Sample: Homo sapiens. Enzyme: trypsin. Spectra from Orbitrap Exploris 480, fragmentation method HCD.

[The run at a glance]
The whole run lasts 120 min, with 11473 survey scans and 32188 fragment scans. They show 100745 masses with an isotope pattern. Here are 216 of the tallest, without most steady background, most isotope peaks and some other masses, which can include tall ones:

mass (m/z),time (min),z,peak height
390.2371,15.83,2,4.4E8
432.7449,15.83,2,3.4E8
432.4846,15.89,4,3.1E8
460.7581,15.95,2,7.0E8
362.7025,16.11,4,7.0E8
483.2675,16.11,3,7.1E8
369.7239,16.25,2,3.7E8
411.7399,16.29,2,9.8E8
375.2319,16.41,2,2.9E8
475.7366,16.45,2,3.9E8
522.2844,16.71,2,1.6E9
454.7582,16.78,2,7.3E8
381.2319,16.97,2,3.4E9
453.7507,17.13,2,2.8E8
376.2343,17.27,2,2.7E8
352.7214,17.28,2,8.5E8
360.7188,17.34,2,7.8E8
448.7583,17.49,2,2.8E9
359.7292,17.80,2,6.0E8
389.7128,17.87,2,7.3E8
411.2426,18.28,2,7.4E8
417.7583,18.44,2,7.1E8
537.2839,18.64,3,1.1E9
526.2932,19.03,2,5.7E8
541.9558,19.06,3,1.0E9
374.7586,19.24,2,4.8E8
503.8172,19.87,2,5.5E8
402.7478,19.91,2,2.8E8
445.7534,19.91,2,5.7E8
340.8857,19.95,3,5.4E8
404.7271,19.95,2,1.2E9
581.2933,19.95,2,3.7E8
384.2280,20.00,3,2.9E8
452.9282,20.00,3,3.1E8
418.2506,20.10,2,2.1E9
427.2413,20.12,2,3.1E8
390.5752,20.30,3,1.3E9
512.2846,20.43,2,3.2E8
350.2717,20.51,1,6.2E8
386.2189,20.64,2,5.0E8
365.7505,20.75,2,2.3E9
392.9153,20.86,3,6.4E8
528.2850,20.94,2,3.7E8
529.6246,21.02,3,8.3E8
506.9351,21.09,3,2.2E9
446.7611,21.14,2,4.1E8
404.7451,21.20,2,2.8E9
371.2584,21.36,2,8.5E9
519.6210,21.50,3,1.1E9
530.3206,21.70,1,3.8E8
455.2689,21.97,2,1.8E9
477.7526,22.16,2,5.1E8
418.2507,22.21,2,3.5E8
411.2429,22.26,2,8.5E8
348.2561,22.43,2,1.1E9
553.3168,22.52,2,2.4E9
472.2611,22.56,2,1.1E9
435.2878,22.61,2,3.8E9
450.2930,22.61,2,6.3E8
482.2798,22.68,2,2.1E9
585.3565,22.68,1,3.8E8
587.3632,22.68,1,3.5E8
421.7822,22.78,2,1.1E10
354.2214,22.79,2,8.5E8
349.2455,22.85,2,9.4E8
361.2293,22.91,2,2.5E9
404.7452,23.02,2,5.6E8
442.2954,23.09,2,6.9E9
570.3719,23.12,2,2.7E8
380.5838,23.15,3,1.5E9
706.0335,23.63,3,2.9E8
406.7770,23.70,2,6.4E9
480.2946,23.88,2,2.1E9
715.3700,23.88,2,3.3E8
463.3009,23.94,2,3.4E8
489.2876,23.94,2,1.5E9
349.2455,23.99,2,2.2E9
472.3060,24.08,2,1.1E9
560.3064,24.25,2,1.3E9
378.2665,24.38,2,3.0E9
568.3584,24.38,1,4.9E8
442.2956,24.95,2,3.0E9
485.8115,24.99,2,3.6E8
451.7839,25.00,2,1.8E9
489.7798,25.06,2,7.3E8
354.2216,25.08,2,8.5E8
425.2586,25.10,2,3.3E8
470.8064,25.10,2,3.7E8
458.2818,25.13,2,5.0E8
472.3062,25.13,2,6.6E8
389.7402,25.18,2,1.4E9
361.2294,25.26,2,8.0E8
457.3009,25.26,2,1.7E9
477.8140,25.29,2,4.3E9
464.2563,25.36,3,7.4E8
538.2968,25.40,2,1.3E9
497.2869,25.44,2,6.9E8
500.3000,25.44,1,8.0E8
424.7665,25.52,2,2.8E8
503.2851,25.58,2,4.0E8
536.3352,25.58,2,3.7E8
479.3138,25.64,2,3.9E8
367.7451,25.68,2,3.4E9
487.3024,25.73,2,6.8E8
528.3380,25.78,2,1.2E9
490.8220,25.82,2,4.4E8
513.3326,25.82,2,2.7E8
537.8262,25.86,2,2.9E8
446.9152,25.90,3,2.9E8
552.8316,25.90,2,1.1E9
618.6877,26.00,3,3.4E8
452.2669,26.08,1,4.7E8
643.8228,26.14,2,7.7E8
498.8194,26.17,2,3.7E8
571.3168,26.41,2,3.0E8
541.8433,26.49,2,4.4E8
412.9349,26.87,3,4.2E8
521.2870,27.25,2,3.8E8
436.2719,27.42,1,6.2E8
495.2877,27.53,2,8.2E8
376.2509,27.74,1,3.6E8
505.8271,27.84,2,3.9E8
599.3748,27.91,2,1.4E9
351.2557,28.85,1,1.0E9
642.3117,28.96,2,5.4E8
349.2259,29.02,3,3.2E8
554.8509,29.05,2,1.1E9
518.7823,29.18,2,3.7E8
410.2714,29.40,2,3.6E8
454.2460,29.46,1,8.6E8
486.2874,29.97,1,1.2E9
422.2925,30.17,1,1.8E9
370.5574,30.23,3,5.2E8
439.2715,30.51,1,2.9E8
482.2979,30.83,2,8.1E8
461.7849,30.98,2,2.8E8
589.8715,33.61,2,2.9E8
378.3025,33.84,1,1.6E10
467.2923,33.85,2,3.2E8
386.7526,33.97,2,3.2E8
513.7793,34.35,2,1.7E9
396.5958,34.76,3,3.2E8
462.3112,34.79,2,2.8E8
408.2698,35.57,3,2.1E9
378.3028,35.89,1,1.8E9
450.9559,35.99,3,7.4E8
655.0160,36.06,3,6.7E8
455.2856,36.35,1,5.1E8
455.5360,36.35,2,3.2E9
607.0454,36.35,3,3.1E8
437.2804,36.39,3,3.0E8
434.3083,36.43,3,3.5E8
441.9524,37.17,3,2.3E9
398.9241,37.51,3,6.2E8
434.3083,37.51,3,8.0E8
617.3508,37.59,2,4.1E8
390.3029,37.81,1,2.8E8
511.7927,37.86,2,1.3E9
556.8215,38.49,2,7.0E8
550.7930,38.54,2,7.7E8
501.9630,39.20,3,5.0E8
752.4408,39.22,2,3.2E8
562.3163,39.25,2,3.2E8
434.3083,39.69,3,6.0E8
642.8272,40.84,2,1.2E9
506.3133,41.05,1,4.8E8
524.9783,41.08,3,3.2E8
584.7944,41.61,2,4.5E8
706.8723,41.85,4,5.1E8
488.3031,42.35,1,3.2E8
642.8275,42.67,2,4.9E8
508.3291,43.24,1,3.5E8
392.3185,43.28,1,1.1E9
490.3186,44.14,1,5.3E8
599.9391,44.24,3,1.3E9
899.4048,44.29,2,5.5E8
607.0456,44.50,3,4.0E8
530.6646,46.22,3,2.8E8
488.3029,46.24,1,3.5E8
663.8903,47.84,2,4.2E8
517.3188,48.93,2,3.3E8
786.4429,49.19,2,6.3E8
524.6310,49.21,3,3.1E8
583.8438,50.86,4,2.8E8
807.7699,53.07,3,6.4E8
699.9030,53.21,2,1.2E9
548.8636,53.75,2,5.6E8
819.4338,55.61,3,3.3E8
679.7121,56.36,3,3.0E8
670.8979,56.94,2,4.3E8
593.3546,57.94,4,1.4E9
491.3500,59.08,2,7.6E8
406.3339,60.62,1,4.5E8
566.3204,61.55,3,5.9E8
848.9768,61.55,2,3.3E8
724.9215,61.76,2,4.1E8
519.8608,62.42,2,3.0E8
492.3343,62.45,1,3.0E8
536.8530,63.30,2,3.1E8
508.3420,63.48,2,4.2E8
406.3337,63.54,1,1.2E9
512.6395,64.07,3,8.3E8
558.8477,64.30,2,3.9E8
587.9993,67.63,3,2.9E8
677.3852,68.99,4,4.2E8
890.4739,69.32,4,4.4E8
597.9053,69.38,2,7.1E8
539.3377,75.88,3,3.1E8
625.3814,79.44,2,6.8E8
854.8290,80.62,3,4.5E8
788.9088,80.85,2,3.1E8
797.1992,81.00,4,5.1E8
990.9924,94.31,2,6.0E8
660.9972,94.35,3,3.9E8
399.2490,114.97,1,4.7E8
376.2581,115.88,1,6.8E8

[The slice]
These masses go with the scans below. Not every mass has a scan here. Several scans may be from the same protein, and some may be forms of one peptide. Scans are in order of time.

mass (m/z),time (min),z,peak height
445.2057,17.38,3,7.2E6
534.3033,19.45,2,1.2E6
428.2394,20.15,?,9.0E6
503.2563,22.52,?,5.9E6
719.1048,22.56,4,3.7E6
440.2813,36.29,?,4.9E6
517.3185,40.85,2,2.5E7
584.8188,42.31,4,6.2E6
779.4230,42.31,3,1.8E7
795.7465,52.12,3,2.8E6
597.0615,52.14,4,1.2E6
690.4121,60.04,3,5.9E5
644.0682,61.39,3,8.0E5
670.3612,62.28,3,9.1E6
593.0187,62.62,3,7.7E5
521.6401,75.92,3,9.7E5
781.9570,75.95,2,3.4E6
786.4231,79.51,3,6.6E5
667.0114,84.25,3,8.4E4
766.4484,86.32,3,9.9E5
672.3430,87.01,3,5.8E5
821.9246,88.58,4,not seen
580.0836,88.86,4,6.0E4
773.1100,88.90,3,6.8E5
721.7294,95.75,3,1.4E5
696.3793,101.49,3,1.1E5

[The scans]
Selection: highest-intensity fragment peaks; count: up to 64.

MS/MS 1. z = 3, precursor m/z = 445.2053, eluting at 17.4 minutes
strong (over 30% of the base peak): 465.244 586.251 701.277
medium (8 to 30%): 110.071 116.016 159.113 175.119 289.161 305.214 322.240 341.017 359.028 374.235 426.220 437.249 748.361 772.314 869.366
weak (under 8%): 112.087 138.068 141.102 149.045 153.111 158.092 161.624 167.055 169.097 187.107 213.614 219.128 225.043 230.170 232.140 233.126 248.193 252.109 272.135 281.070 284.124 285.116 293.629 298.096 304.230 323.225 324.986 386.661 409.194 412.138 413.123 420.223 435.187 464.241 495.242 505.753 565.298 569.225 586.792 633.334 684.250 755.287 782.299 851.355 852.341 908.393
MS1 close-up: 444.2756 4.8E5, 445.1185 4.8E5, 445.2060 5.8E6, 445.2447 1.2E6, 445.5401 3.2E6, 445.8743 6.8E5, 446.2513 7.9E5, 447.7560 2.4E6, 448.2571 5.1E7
Peak annotations: y1 +R 175.12, y2 +N 289.16, y3 +H 426.22, y3^2 213.61, y4 +C(+57.02) 586.25, y4^2 293.63, y5 +D 701.28, y6 +A 772.31, y6^2 386.66, y7 +P 869.37, y7^2 435.19, b1 +(+304.21)-C(+57.02) 465.24, b3 +PA 633.33, b4 +D 748.36, b5 +C(+57.02) 908.39, y1-NH3 158.09, y2-NH3 272.14, y3-NH3 409.19, y4-NH3 569.23, y4-NH3^2 285.12, y5-NH3 684.25, y6-NH3 755.29, y7-H2O 851.36, y7-NH3 852.34, a1 437.25, internal PA-CO 141.10, internal PA 169.10, internal HN 252.11, internal PAD 284.12, internal C(+57.02)H 298.10, internal C(+57.02)HN 412.14, internal DC(+57.02)H 413.12, imm H 110.07, imm R-NH3 112.09, cleaved tag 305.21
Candidate: (+304.21)-C(+57.02)PADC(+57.02)HNR - near certain

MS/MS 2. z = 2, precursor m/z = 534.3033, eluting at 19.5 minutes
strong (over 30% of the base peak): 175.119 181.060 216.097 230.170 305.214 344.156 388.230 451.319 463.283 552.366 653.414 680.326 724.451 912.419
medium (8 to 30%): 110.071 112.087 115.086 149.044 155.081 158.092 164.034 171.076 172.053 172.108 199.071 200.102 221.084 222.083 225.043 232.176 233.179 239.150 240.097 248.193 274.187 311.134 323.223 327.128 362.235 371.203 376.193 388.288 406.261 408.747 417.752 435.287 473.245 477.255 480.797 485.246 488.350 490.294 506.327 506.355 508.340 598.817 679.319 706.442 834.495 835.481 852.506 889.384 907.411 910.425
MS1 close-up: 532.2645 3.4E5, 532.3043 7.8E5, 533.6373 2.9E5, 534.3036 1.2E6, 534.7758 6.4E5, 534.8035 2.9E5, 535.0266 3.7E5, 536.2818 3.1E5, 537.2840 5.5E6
Peak annotations: y1 +K(+304.21) 451.32, y2 +T 552.37, y3 +T 653.41, y4 +A 724.45, y5 +Q 852.51, b2 +SQ 216.10, b3 +Q 344.16, y4-H2O 706.44, y5-H2O 834.50, y5-NH3 835.48, y5-H2O^2 417.75, b2-NH3 199.07, b3-NH3 327.13, cleaved tag 305.21
Candidate: SQQATTK(+304.21) - near certain

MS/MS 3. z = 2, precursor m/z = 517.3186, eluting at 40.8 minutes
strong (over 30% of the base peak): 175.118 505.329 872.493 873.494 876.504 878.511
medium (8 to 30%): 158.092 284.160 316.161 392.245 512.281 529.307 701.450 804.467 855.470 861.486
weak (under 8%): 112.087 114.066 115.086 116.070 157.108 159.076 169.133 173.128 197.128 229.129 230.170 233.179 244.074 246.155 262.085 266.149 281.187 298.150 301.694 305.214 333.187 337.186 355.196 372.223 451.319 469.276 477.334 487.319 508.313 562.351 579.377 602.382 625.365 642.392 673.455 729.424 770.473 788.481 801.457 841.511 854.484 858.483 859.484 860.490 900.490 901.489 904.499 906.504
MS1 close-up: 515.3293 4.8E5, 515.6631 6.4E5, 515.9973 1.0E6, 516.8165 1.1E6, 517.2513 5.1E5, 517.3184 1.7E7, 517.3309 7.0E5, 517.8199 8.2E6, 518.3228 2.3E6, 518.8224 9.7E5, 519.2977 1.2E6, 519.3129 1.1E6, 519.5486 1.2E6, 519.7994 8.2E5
Peak annotations: y1 +R 175.12, y2 +A 246.16, y3 +S 333.19, y5 +PV 529.31, y6 +I 642.39, b1 +(+304.21)-S 392.25, b2 +I 505.33, b3 +P 602.38, b4 +V 701.45, b5 +S 788.48, y1-H2O 157.11, y1-NH3 158.09, y2-NH3 229.13, y3-NH3 316.16, y5-NH3 512.28, y6-NH3 625.37, b2-H2O 487.32, b5-H2O 770.47, b6-H2O 841.51, a2 477.33, a4 673.46, precursor-H2O^2 508.31, internal PVS-H2O 266.15, internal PVS 284.16, internal PVSA 355.20, imm R-NH3 112.09, cleaved tag 305.21
Candidate: (+304.21)-SIPVSAR - near certain

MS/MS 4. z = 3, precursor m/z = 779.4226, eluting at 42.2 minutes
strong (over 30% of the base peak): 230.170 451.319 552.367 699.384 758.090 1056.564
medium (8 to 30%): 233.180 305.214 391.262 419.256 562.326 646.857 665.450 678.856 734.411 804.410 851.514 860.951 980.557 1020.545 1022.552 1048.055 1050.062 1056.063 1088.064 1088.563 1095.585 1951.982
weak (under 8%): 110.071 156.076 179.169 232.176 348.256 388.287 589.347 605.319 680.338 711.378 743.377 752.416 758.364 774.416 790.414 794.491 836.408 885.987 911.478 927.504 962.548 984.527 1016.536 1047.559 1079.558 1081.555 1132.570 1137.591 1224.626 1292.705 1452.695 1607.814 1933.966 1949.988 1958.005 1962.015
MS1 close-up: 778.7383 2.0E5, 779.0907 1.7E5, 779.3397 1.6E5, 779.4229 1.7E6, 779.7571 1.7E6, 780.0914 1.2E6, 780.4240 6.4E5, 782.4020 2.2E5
Peak annotations: y1 +K(+304.21) 451.32, y2 +T 552.37, y3 +I 665.45, y4 +E 794.49, y5 +G 851.51, y6 +E 980.56, y7 +D 1095.59, y8 +E 1224.63, y10^2 +NK(+304.21) 885.99, b1 +(+304.21)-N 419.26, b3 +M(+15.99)N 680.34, b6^2 +K(+304.21)ED 678.86, b7^2 +E 743.38, b9^2 +GE 836.41, y6-H2O 962.55, b6-CH4SO 1292.71, b9-CH4SO 1607.81, a1 391.26, precursor-CH4SO^3 758.09, cleaved tag 305.21
Candidate: (+304.21)-NM(+15.99)NK(+304.21)EDEGEITK(+304.21) - near certain

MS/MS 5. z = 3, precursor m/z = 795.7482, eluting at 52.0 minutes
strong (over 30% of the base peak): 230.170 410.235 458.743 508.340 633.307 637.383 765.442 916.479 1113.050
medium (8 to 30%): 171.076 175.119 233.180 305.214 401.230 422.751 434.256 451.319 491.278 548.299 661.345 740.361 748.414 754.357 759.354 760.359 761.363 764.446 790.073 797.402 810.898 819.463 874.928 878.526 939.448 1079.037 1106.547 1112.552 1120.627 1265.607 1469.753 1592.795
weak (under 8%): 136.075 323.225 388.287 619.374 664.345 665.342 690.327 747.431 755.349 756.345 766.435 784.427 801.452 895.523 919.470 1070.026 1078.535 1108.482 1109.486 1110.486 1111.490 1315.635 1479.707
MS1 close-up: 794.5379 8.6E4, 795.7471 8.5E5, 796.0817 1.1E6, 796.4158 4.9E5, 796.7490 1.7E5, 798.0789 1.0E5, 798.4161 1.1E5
Peak annotations: y1 +K(+304.21) 451.32, y2 +G 508.34, y3 +E 637.38, y4 +Q 765.44, y5 +L 878.53, y7 +NQ 1120.63, y10 +FSD 1469.75, y13^2 +PRN(+0.98) 919.47, b1 +(+304.21)-E 434.26, b2 +N 548.30, b4 +PR 801.45, b4^2 401.23, b5 +N(+0.98) 916.48, b5^2 458.74, b8 +FSD 1265.61, b8^2 633.31, b9^2 +N 690.33, b10^2 +Q 754.36, b11^2 +L 810.90, b12^2 +Q 874.93, b13^2 +E 939.45, y3-H2O 619.37, y4-H2O 747.43, y4-NH3 748.41, b4-NH3 784.43, precursor-NH3^3 790.07, cleaved tag 305.21
Candidate: (+304.21)-ENPRN(+0.98)FSDNQLQEGK(+304.21) - near certain

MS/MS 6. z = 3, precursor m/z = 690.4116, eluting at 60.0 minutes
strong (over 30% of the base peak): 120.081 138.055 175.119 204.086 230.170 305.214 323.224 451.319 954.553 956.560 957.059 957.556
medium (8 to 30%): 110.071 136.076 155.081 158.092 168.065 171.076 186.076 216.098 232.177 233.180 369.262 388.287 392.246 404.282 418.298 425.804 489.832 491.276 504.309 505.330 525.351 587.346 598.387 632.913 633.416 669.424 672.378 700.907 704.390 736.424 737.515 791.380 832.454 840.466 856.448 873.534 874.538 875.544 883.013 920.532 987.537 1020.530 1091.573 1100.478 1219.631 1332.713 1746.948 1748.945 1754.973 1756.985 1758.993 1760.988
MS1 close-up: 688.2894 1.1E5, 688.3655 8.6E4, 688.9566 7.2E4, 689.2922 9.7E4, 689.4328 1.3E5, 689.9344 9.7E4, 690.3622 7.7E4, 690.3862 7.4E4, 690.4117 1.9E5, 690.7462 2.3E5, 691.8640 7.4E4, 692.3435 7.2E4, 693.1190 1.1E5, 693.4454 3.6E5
Peak annotations: y1 +K(+304.21) 451.32, y2 +F 598.39, y3 +A 669.42, y4 +M(+31.99) 832.45, y6 +ST 1020.53, y7 +A 1091.57, y8 +Q 1219.63, y9 +I 1332.71, b1 +(+304.21)-K(+304.21) 737.52, b1^2 369.26, b2^2 +I 425.80, b3^2 +Q 489.83, b4^2 +A 525.35, b7^2 +STM(+31.99) 700.91, b8^2 +A 736.42, imm F 120.08, cleaved tag 305.21
Candidate: (+304.21)-K(+304.21)IQASTM(+31.99)AFK(+304.21) - very likely

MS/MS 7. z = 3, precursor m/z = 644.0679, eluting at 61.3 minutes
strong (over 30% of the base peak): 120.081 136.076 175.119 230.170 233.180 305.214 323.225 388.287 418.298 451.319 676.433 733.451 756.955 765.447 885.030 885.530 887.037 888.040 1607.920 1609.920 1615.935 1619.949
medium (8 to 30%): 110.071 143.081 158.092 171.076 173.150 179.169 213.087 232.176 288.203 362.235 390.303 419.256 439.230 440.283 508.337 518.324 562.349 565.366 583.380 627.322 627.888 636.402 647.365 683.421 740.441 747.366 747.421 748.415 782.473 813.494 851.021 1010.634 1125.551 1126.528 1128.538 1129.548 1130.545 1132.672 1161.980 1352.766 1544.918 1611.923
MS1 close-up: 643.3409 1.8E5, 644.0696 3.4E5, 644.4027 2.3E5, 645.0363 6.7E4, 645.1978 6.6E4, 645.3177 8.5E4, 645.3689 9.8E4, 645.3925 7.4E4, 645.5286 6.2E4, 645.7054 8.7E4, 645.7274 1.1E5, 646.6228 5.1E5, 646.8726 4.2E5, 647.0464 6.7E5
Peak annotations: y1 +K(+304.21) 451.32, y3 +PQ 676.43, y4 +G 733.45, y5^2 +K(+304.21) 583.38, y7^2 +AE 683.42, y8^2 +F 756.96, b1 +(+304.21)-I 418.30, b2 +F 565.37, b3 +A 636.40, b4 +E 765.45, b6^2 +K(+304.21)G 627.89, b8^2 +PQ 740.44, y2-NH3 562.35, a1 390.30, imm F 120.08, cleaved tag 305.21
Candidate: (+304.21)-IFAEK(+304.21)GPQK(+304.21) - near certain

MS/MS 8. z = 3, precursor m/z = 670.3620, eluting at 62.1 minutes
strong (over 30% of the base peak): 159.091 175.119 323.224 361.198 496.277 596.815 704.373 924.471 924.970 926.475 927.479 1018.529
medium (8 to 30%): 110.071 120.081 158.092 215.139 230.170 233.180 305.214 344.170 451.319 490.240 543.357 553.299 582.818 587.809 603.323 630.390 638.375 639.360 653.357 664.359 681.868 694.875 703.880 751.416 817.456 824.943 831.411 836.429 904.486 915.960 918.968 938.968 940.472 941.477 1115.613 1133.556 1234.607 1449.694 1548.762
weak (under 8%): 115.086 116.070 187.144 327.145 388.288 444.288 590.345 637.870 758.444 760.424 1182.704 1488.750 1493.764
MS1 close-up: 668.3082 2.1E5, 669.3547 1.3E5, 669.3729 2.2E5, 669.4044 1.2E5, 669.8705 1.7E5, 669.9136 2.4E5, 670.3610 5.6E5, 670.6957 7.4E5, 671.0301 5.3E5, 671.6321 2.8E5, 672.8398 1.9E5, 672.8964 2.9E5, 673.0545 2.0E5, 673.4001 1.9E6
Peak annotations: y1 +R 175.12, y2 +W 361.20, y3 +E 490.24, y4 +L 603.32, y5 +T 704.37, y6 +I 817.46, y7 +S 904.49, y8 +N 1018.53, y9 +D 1133.56, y10 +T 1234.61, y12 +SQ 1449.69, y13 +V 1548.76, b6^2 496.28, b7^2 +N 553.30, b8^2 +S 596.82, b9^2 +I 653.36, b10^2 +T 703.88, b11^2 +L 760.42, b12^2 +E 824.94, y1-NH3 158.09, y2-NH3 344.17, b2-NH3 543.36, b3-NH3 630.39, b4-NH3 758.44, b8-H2O^2 587.81, b10-H2O^2 694.88, b11-H2O^2 751.42, precursor-H2O^3 664.36, internal IT-CO 187.14, internal IT 215.14, imm W 159.09, cleaved tag 305.21
Candidate: (+304.21)-RVSQTDNSITLEWR - near certain

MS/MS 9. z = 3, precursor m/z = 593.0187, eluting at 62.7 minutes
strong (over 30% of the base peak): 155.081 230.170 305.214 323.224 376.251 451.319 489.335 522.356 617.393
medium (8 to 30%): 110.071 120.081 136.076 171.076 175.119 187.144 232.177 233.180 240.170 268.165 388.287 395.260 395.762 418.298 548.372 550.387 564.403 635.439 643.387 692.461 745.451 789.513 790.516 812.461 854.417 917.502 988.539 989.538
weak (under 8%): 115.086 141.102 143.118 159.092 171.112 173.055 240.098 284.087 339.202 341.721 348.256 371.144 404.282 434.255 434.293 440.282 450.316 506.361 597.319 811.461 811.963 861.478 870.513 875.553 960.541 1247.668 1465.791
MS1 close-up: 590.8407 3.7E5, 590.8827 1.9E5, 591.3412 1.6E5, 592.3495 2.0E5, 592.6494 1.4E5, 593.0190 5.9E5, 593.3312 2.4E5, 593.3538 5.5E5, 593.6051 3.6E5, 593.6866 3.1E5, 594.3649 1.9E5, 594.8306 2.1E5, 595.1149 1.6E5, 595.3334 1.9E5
Peak annotations: y1 +K(+304.21) 451.32, y2 +A 522.36, y3 +I 635.44, y4 +G 692.46, y5 +P 789.51, y5^2 395.26, b1 +(+304.21)-A 376.25, b2 +L 489.34, b3 +Q 617.39, b4 +Q 745.45, b6 +N(+0.98)G 917.50, b7 +A 988.54, y1-NH3 434.29, a1 348.26, a7 960.54, internal PGI 268.17, internal APGI 339.20, cleaved tag 305.21, b7+i 989.54
Candidate: (+304.21)-ALQQN(+0.98)GAPGIAK(+304.21) - near certain

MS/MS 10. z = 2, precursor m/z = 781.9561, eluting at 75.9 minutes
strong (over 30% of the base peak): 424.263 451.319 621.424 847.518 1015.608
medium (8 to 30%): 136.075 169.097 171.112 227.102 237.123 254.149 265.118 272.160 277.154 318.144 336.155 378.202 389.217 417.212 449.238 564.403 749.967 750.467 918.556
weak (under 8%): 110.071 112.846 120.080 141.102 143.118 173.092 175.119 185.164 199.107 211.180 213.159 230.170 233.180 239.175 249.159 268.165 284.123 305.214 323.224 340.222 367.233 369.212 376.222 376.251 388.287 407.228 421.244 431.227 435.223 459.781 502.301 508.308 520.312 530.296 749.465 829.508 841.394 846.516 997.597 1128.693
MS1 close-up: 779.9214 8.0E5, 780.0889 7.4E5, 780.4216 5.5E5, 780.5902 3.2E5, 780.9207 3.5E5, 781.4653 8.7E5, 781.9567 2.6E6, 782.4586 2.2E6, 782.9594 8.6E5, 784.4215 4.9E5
Peak annotations: y1 +K(+304.21) 451.32, y2 +L 564.40, y3 +G 621.42, y4 +E 750.47, y5 +P 847.52, y6 +A 918.56, y6^2 459.78, y7 +P 1015.61, y7^2 508.31, y8 +L 1128.69, b2 +VA 171.11, b3 +T 272.16, b4 +Y 435.22, y5-H2O 829.51, y7-H2O 997.60, b3-H2O 254.15, b4-H2O 417.21, b5-H2O 530.30, a2 143.12, a4 407.23, internal PA-CO 141.10, internal PA 169.10, internal AT 173.09, internal PE-CO 199.11, internal PE 227.10, internal TY-CO 237.12, internal YL-CO 249.16, internal TY 265.12, internal YL 277.15, internal PEG 284.12, internal ATY-H2O 318.14, internal ATY 336.16, internal TYL 378.20, internal ATYL 449.24, imm Y 136.08, cleaved tag 305.21
Candidate: VATYLPAPEGLK(+304.21) - near certain

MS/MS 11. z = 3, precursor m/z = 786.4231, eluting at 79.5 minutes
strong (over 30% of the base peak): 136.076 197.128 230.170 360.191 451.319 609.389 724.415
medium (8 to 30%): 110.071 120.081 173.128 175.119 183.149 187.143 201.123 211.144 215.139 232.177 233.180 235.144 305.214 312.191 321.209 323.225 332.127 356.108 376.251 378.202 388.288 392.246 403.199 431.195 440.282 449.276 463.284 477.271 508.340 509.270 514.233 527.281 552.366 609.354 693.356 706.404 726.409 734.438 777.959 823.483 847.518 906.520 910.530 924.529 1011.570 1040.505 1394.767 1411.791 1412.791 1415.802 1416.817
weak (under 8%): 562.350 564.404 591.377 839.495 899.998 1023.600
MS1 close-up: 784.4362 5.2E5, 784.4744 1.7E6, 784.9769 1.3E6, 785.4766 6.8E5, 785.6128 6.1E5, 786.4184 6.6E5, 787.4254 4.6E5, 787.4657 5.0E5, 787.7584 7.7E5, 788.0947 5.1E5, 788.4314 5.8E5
Peak annotations: y1 +K(+304.21) 451.32, y2 +T 552.37, y3 +G 609.39, y4 +D 724.42, y5 +V 823.48, y6 +T 924.53, y7 +V 1023.60, b2 +IT 215.14, b3 +Y 378.20, b4 +V 477.27, y3-H2O 591.38, y4-H2O 706.40, y6-H2O 906.52, b2-H2O 197.13, b3-H2O 360.19, a2 187.14, a4 449.28, internal VT-CO 173.13, internal PI-CO 183.15, internal VT 201.12, internal PI 211.14, internal PIT 312.19, internal PSM(+15.99) 332.13, internal PSM(+15.99)V 431.20, internal PITGGT 527.28, imm Y 136.08, cleaved tag 305.21
Candidate: ITYVPITGGTPSM(+15.99)VTVDGTK(+304.21) - toss-up; or ITYVP(+15.99)ITGGTPSMVTVDGTK(+304.21) - long shot; or ITYVPITGGTP(+15.99)SMVTVDGTK(+304.21) - long shot
Positional isomers that this scan does not fully resolve.

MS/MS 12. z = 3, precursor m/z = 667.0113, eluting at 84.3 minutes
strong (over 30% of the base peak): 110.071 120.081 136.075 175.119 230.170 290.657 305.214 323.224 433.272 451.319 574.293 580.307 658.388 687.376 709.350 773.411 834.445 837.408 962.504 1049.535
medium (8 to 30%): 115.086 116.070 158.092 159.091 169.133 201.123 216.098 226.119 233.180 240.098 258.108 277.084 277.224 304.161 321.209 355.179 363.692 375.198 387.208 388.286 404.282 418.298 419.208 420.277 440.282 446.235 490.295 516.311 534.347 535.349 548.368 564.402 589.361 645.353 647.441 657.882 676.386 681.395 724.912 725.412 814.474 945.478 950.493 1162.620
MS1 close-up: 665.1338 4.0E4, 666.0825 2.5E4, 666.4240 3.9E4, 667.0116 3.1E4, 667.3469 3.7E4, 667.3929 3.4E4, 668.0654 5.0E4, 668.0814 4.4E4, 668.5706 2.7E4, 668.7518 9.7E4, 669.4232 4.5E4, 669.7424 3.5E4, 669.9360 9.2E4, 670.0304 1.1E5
Peak annotations: y1 +R 175.12, y2 +E 304.16, y3 +A 375.20, y4 +A 446.24, y5 +Q 574.29, y6 +L 687.38, y7 +F 834.45, y8 +Q 962.50, y9 +S 1049.54, y10 +I 1162.62, b1 +(+304.21)-Q 433.27, b2 +M(+15.99) 580.31, b3 +E 709.35, b4 +Q 837.41, b5 +I 950.49, y1-NH3 158.09, y8-NH3 945.48, b2-CH4SO 516.31, b3-CH4SO 645.35, b4-CH4SO 773.41, internal IS 201.12, internal SQ 216.10, internal EQ-H2O 240.10, internal EQ 258.11, internal M(+15.99)E 277.08, imm F 120.08, cleaved tag 305.21
Candidate: (+304.21)-QM(+15.99)EQISQFLQAAER - near certain

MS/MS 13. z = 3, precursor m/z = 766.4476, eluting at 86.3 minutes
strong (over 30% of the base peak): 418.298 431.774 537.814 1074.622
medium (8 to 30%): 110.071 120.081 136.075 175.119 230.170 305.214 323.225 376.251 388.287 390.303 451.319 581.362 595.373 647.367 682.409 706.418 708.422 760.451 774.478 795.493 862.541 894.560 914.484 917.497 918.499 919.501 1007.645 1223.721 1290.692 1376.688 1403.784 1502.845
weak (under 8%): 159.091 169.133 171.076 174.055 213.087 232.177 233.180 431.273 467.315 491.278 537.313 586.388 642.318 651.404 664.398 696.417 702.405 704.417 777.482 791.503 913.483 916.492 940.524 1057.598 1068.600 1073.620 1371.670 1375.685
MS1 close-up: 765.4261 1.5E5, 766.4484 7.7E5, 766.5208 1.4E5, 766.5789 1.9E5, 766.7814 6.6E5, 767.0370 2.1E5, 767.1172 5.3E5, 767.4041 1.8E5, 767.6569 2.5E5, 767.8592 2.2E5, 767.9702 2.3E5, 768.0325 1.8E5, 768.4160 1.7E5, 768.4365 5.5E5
Peak annotations: y1 +K(+304.21) 451.32, y4 +PSR 791.50, y5 +A 862.54, y5^2 431.77, y7 +PD 1074.62, y7^2 537.81, y9 +TD 1290.69, y10 +L 1403.78, y11 +V 1502.85, y14^2 +YTL 940.52, b1 +(+304.21)-L 418.30, b2 +Y 581.36, b3 +T 682.41, b4 +L 795.49, b5 +V 894.56, b6 +L 1007.65, b8 +TD 1223.72, y4-NH3 774.48, y7-NH3 1057.60, b3-H2O 664.40, b4-H2O 777.48, a1 390.30, precursor-H2O^3 760.45, internal DP 213.09, imm Y 136.08, cleaved tag 305.21
Candidate: (+304.21)-LYTLVLTDPDAPSRK(+304.21) - near certain

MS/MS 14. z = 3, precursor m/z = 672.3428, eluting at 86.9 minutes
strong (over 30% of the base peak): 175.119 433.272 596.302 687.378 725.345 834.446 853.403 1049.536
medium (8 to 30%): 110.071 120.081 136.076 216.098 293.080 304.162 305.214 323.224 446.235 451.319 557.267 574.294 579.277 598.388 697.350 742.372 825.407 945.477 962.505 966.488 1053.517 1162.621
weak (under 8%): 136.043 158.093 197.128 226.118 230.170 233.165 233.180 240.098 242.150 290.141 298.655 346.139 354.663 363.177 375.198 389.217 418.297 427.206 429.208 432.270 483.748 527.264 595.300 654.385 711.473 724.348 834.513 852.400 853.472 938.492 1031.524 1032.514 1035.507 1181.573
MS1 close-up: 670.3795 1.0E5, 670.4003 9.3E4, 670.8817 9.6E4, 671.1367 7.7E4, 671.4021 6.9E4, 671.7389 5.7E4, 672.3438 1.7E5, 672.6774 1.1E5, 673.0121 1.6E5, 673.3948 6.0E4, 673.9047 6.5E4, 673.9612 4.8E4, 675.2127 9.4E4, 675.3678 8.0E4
Relative to scan 12, this peptide measures about 15.99 Da heavier. The peaks in common include scan 12's y3, y4, y5, y6, y7, y8, y9 and y10. Shifted by that mass: scan 12's b2 to 596.30, b3 to 725.35, b4 to 853.40, b5 to 966.49.
Peak annotations: y1 +R 175.12, y2 +E 304.16, y3 +A 375.20, y4 +A 446.24, y5 +Q 574.29, y6 +L 687.38, y7 +F 834.45, y8 +Q 962.51, y9 +S 1049.54, y10 +I 1162.62, b1 +(+304.21)-Q 433.27, b2 +M(+31.99) 596.30, b3 +E 725.35, b4 +Q 853.40, b5 +I 966.49, b6 +S 1053.52, b7 +Q 1181.57, y1-NH3 158.09, y4-NH3 429.21, y5-NH3 557.27, y8-NH3 945.48, y9-H2O 1031.52, y9-NH3 1032.51, b2-NH3 579.28, b6-H2O 1035.51, a3 697.35, a4 825.41, a5 938.49, internal SQ 216.10, internal QI 242.15, internal M(+31.99)E 293.08, internal QFL 389.22, imm F 120.08, cleaved tag 305.21
Candidate: (+304.21)-QM(+31.99)EQISQFLQAAER - very likely

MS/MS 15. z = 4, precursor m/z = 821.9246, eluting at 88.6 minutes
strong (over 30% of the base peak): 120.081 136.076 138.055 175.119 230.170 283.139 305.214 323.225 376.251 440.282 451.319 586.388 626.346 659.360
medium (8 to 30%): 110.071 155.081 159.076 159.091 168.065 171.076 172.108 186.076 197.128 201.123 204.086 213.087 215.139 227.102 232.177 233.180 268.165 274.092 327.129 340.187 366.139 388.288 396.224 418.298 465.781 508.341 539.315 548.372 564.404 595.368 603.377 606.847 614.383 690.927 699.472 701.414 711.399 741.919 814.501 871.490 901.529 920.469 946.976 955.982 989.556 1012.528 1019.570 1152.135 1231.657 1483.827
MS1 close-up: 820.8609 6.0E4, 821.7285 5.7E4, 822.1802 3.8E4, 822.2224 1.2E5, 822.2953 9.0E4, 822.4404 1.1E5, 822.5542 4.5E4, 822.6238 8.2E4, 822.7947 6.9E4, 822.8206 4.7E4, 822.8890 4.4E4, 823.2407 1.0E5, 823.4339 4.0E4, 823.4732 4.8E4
Peak annotations: y1 +K(+304.21) 451.32, y2 +Y 614.38, y3 +S 701.41, y4 +L 814.50, b2 +(+304.21)-SF 539.32, b3 +S 626.35, b7^2 711.40, b11^2 920.47, b12^2 +A 955.98, b13^2 +I 1012.53, b12-H2O^2 946.98, imm F 120.08, imm Y 136.08, cleaved tag 305.21
Candidate: (+304.21)-SFSTFDK(+304.21)DTDSAITN(+0.98)C(+57.02)ALSYK(+304.21) - very likely

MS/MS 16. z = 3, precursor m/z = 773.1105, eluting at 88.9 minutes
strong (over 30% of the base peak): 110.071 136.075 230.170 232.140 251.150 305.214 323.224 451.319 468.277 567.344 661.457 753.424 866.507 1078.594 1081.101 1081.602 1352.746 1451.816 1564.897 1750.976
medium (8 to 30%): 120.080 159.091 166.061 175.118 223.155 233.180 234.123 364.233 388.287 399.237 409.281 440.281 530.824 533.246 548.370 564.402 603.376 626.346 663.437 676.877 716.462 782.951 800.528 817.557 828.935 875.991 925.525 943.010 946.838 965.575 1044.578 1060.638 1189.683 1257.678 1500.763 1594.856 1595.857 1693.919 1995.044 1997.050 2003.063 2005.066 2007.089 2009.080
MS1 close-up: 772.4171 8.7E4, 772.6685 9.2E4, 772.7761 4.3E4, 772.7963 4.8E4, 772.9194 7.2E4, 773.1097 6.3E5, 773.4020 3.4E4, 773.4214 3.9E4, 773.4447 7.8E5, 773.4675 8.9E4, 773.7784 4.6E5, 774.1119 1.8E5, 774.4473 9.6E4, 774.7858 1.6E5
Peak annotations: y1 +K(+304.21) 451.32, y2 +L 564.40, y3 +P 661.46, y4 +R 817.56, y4^2 409.28, y6 +QD 1060.64, y6^2 530.82, y7 +E 1189.68, y8 +Y 1352.75, y8^2 676.88, y9 +V 1451.82, y10 +L 1564.90, y10^2 782.95, y11 +W 1750.98, y11^2 875.99, y12^2 +V 925.53, b1 +(+304.21)-Y 468.28, b2 +V 567.34, b3 +W 753.42, b4 +L 866.51, b5 +V 965.58, b7 +YE 1257.68, b9 +QD 1500.76, b10^2 +R 828.94, y4-NH3 800.53, a1 440.28, internal VWL 399.24, imm Y 136.08, imm W 159.09, cleaved tag 305.21
Candidate: (+304.21)-YVWLVYEQDRPLK(+304.21) - near certain

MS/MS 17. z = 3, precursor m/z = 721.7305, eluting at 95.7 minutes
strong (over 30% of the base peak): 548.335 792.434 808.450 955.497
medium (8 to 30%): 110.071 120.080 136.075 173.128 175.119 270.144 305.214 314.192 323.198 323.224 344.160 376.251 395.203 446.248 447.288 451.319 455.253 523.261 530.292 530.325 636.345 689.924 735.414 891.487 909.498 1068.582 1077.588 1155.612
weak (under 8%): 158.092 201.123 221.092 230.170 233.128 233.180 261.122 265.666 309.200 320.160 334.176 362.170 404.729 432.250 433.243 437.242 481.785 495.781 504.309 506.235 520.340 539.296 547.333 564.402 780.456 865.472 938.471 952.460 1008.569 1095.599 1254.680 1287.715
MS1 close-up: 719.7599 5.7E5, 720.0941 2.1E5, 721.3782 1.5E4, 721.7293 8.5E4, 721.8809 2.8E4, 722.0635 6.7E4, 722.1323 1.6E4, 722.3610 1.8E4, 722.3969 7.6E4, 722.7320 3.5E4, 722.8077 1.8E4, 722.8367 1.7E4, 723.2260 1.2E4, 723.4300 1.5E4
Peak annotations: y1 +R 175.12, y3 +GY 395.20, y4 +Q 523.26, y5 +I 636.35, y6 +V 735.41, y7 +G 792.43, y8 +Y 955.50, y9 +I 1068.58, y10 +S 1155.61, y11 +V 1254.68, b1 +(+304.21)-A 376.25, b2 +A 447.29, b3 +T 548.34, b5 +PY 808.45, b6 +T 909.50, b7 +V 1008.57, b8 +S 1095.60, y1-NH3 158.09, y4-NH3 506.24, y8-NH3 938.47, b3-H2O 530.33, b6-H2O 891.49, b8-H2O 1077.59, a3 520.34, a5 780.46, internal TV-CO 173.13, internal TV 201.12, internal YG 221.09, internal PY-CO 233.13, internal PY 261.12, internal ATP 270.14, internal YGV 320.16, internal IYG 334.18, internal TPY-H2O 344.16, internal TPY 362.17, internal IYGV 433.24, imm Y 136.08, cleaved tag 305.21
Candidate: (+304.21)-AATPYTVSIYGVIQGYR - near certain

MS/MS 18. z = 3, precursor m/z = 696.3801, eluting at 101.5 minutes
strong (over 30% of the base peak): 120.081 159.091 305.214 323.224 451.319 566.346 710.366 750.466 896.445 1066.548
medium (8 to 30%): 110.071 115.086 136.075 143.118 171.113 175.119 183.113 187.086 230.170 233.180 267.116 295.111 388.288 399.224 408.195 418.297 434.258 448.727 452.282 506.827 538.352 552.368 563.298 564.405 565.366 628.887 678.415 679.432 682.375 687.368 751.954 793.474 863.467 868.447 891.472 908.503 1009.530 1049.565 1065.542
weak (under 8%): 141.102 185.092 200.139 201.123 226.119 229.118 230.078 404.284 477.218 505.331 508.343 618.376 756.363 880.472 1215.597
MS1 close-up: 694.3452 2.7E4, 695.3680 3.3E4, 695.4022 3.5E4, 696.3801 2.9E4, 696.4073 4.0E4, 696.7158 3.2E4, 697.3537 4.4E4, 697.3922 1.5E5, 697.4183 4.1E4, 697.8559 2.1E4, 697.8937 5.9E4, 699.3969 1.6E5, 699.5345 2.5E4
Peak annotations: y1 +K(+304.21) 451.32, y2 +N(+0.98) 566.35, y3 +L 679.43, y4 +N 793.47, y5 +D 908.50, b1 +(+304.21)-E 434.26, b2 +E 563.30, b3 +F 710.37, b4 +W 896.45, b5 +L 1009.53, b6 +G 1066.55, y5-NH3 891.47, a3 682.38, a4 868.45, internal LG-CO 143.12, internal LG 171.11, internal LD-CO 201.12, internal LD 229.12, internal DN 230.08, internal LGLD 399.22, imm F 120.08, imm W 159.09, cleaved tag 305.21
Candidate: (+304.21)-EEFWLGLDNLN(+0.98)K(+304.21) - near certain

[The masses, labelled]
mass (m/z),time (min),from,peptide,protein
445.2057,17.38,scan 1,(+304.21)-C(+57.02)PADC(+57.02)HNR,TNC
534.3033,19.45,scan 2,SQQATTK(+304.21),TNC
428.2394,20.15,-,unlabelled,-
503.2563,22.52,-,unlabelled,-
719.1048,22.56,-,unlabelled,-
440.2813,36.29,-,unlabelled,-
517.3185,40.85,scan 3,(+304.21)-SIPVSAR,TNC
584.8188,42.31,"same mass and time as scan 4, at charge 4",(+304.21)-NM(+15.99)NK(+304.21)EDEGEITK(+304.21),TNC
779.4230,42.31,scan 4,(+304.21)-NM(+15.99)NK(+304.21)EDEGEITK(+304.21),TNC
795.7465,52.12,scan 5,(+304.21)-ENPRN(+0.98)FSDNQLQEGK(+304.21),TAGLN2
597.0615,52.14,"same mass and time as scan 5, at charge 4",(+304.21)-ENPRN(+0.98)FSDNQLQEGK(+304.21),TAGLN2
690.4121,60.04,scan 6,(+304.21)-K(+304.21)IQASTM(+31.99)AFK(+304.21),TAGLN2
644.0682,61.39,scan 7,(+304.21)-IFAEK(+304.21)GPQK(+304.21),TNC
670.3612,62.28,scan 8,(+304.21)-RVSQTDNSITLEWR,TNC
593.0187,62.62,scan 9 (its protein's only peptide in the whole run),(+304.21)-ALQQN(+0.98)GAPGIAK(+304.21),ELOVL1 (rests on one peptide)
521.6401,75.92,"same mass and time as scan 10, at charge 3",VATYLPAPEGLK(+304.21),TNC
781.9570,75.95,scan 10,VATYLPAPEGLK(+304.21),TNC
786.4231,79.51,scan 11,ITYVPITGGTPSM(+15.99)VTVDGTK(+304.21) (site uncertain),TNC
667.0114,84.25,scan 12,(+304.21)-QM(+15.99)EQISQFLQAAER,TAGLN2
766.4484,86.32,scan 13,(+304.21)-LYTLVLTDPDAPSRK(+304.21),PEBP1
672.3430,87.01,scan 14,(+304.21)-QM(+31.99)EQISQFLQAAER,TAGLN2
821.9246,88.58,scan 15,(+304.21)-SFSTFDK(+304.21)DTDSAITN(+0.98)C(+57.02)ALSYK(+304.21),TNC
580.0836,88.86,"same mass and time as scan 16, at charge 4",(+304.21)-YVWLVYEQDRPLK(+304.21),PEBP1
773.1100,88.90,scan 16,(+304.21)-YVWLVYEQDRPLK(+304.21),PEBP1
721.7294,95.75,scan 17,(+304.21)-AATPYTVSIYGVIQGYR,TNC
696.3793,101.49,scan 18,(+304.21)-EEFWLGLDNLN(+0.98)K(+304.21),TNC

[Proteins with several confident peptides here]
- Scans 1, 2, 3, 4, 7, 8, 10, 11, 15, 17 and 18: 11 peptides of Tenascin (TNC, P24821). These scans cover residues 377-384, 701-719, 748-759, 901-914, 943-949, 1136-1152, 1742-1761, 1867-1875, 2052-2063 and 2121-2141 of its 2201 residues.
- Scans 5, 6, 12 and 14: 3 peptides of Transgelin-2 (TAGLN2, P37802). These scans cover residues 79-102 and 157-171 of its 199 residues.
- Scans 13 and 16: 2 peptides of Phosphatidylethanolamine-binding protein 1 (PEBP1, P30086). These scans cover residues 63-77 and 120-132 of its 187 residues.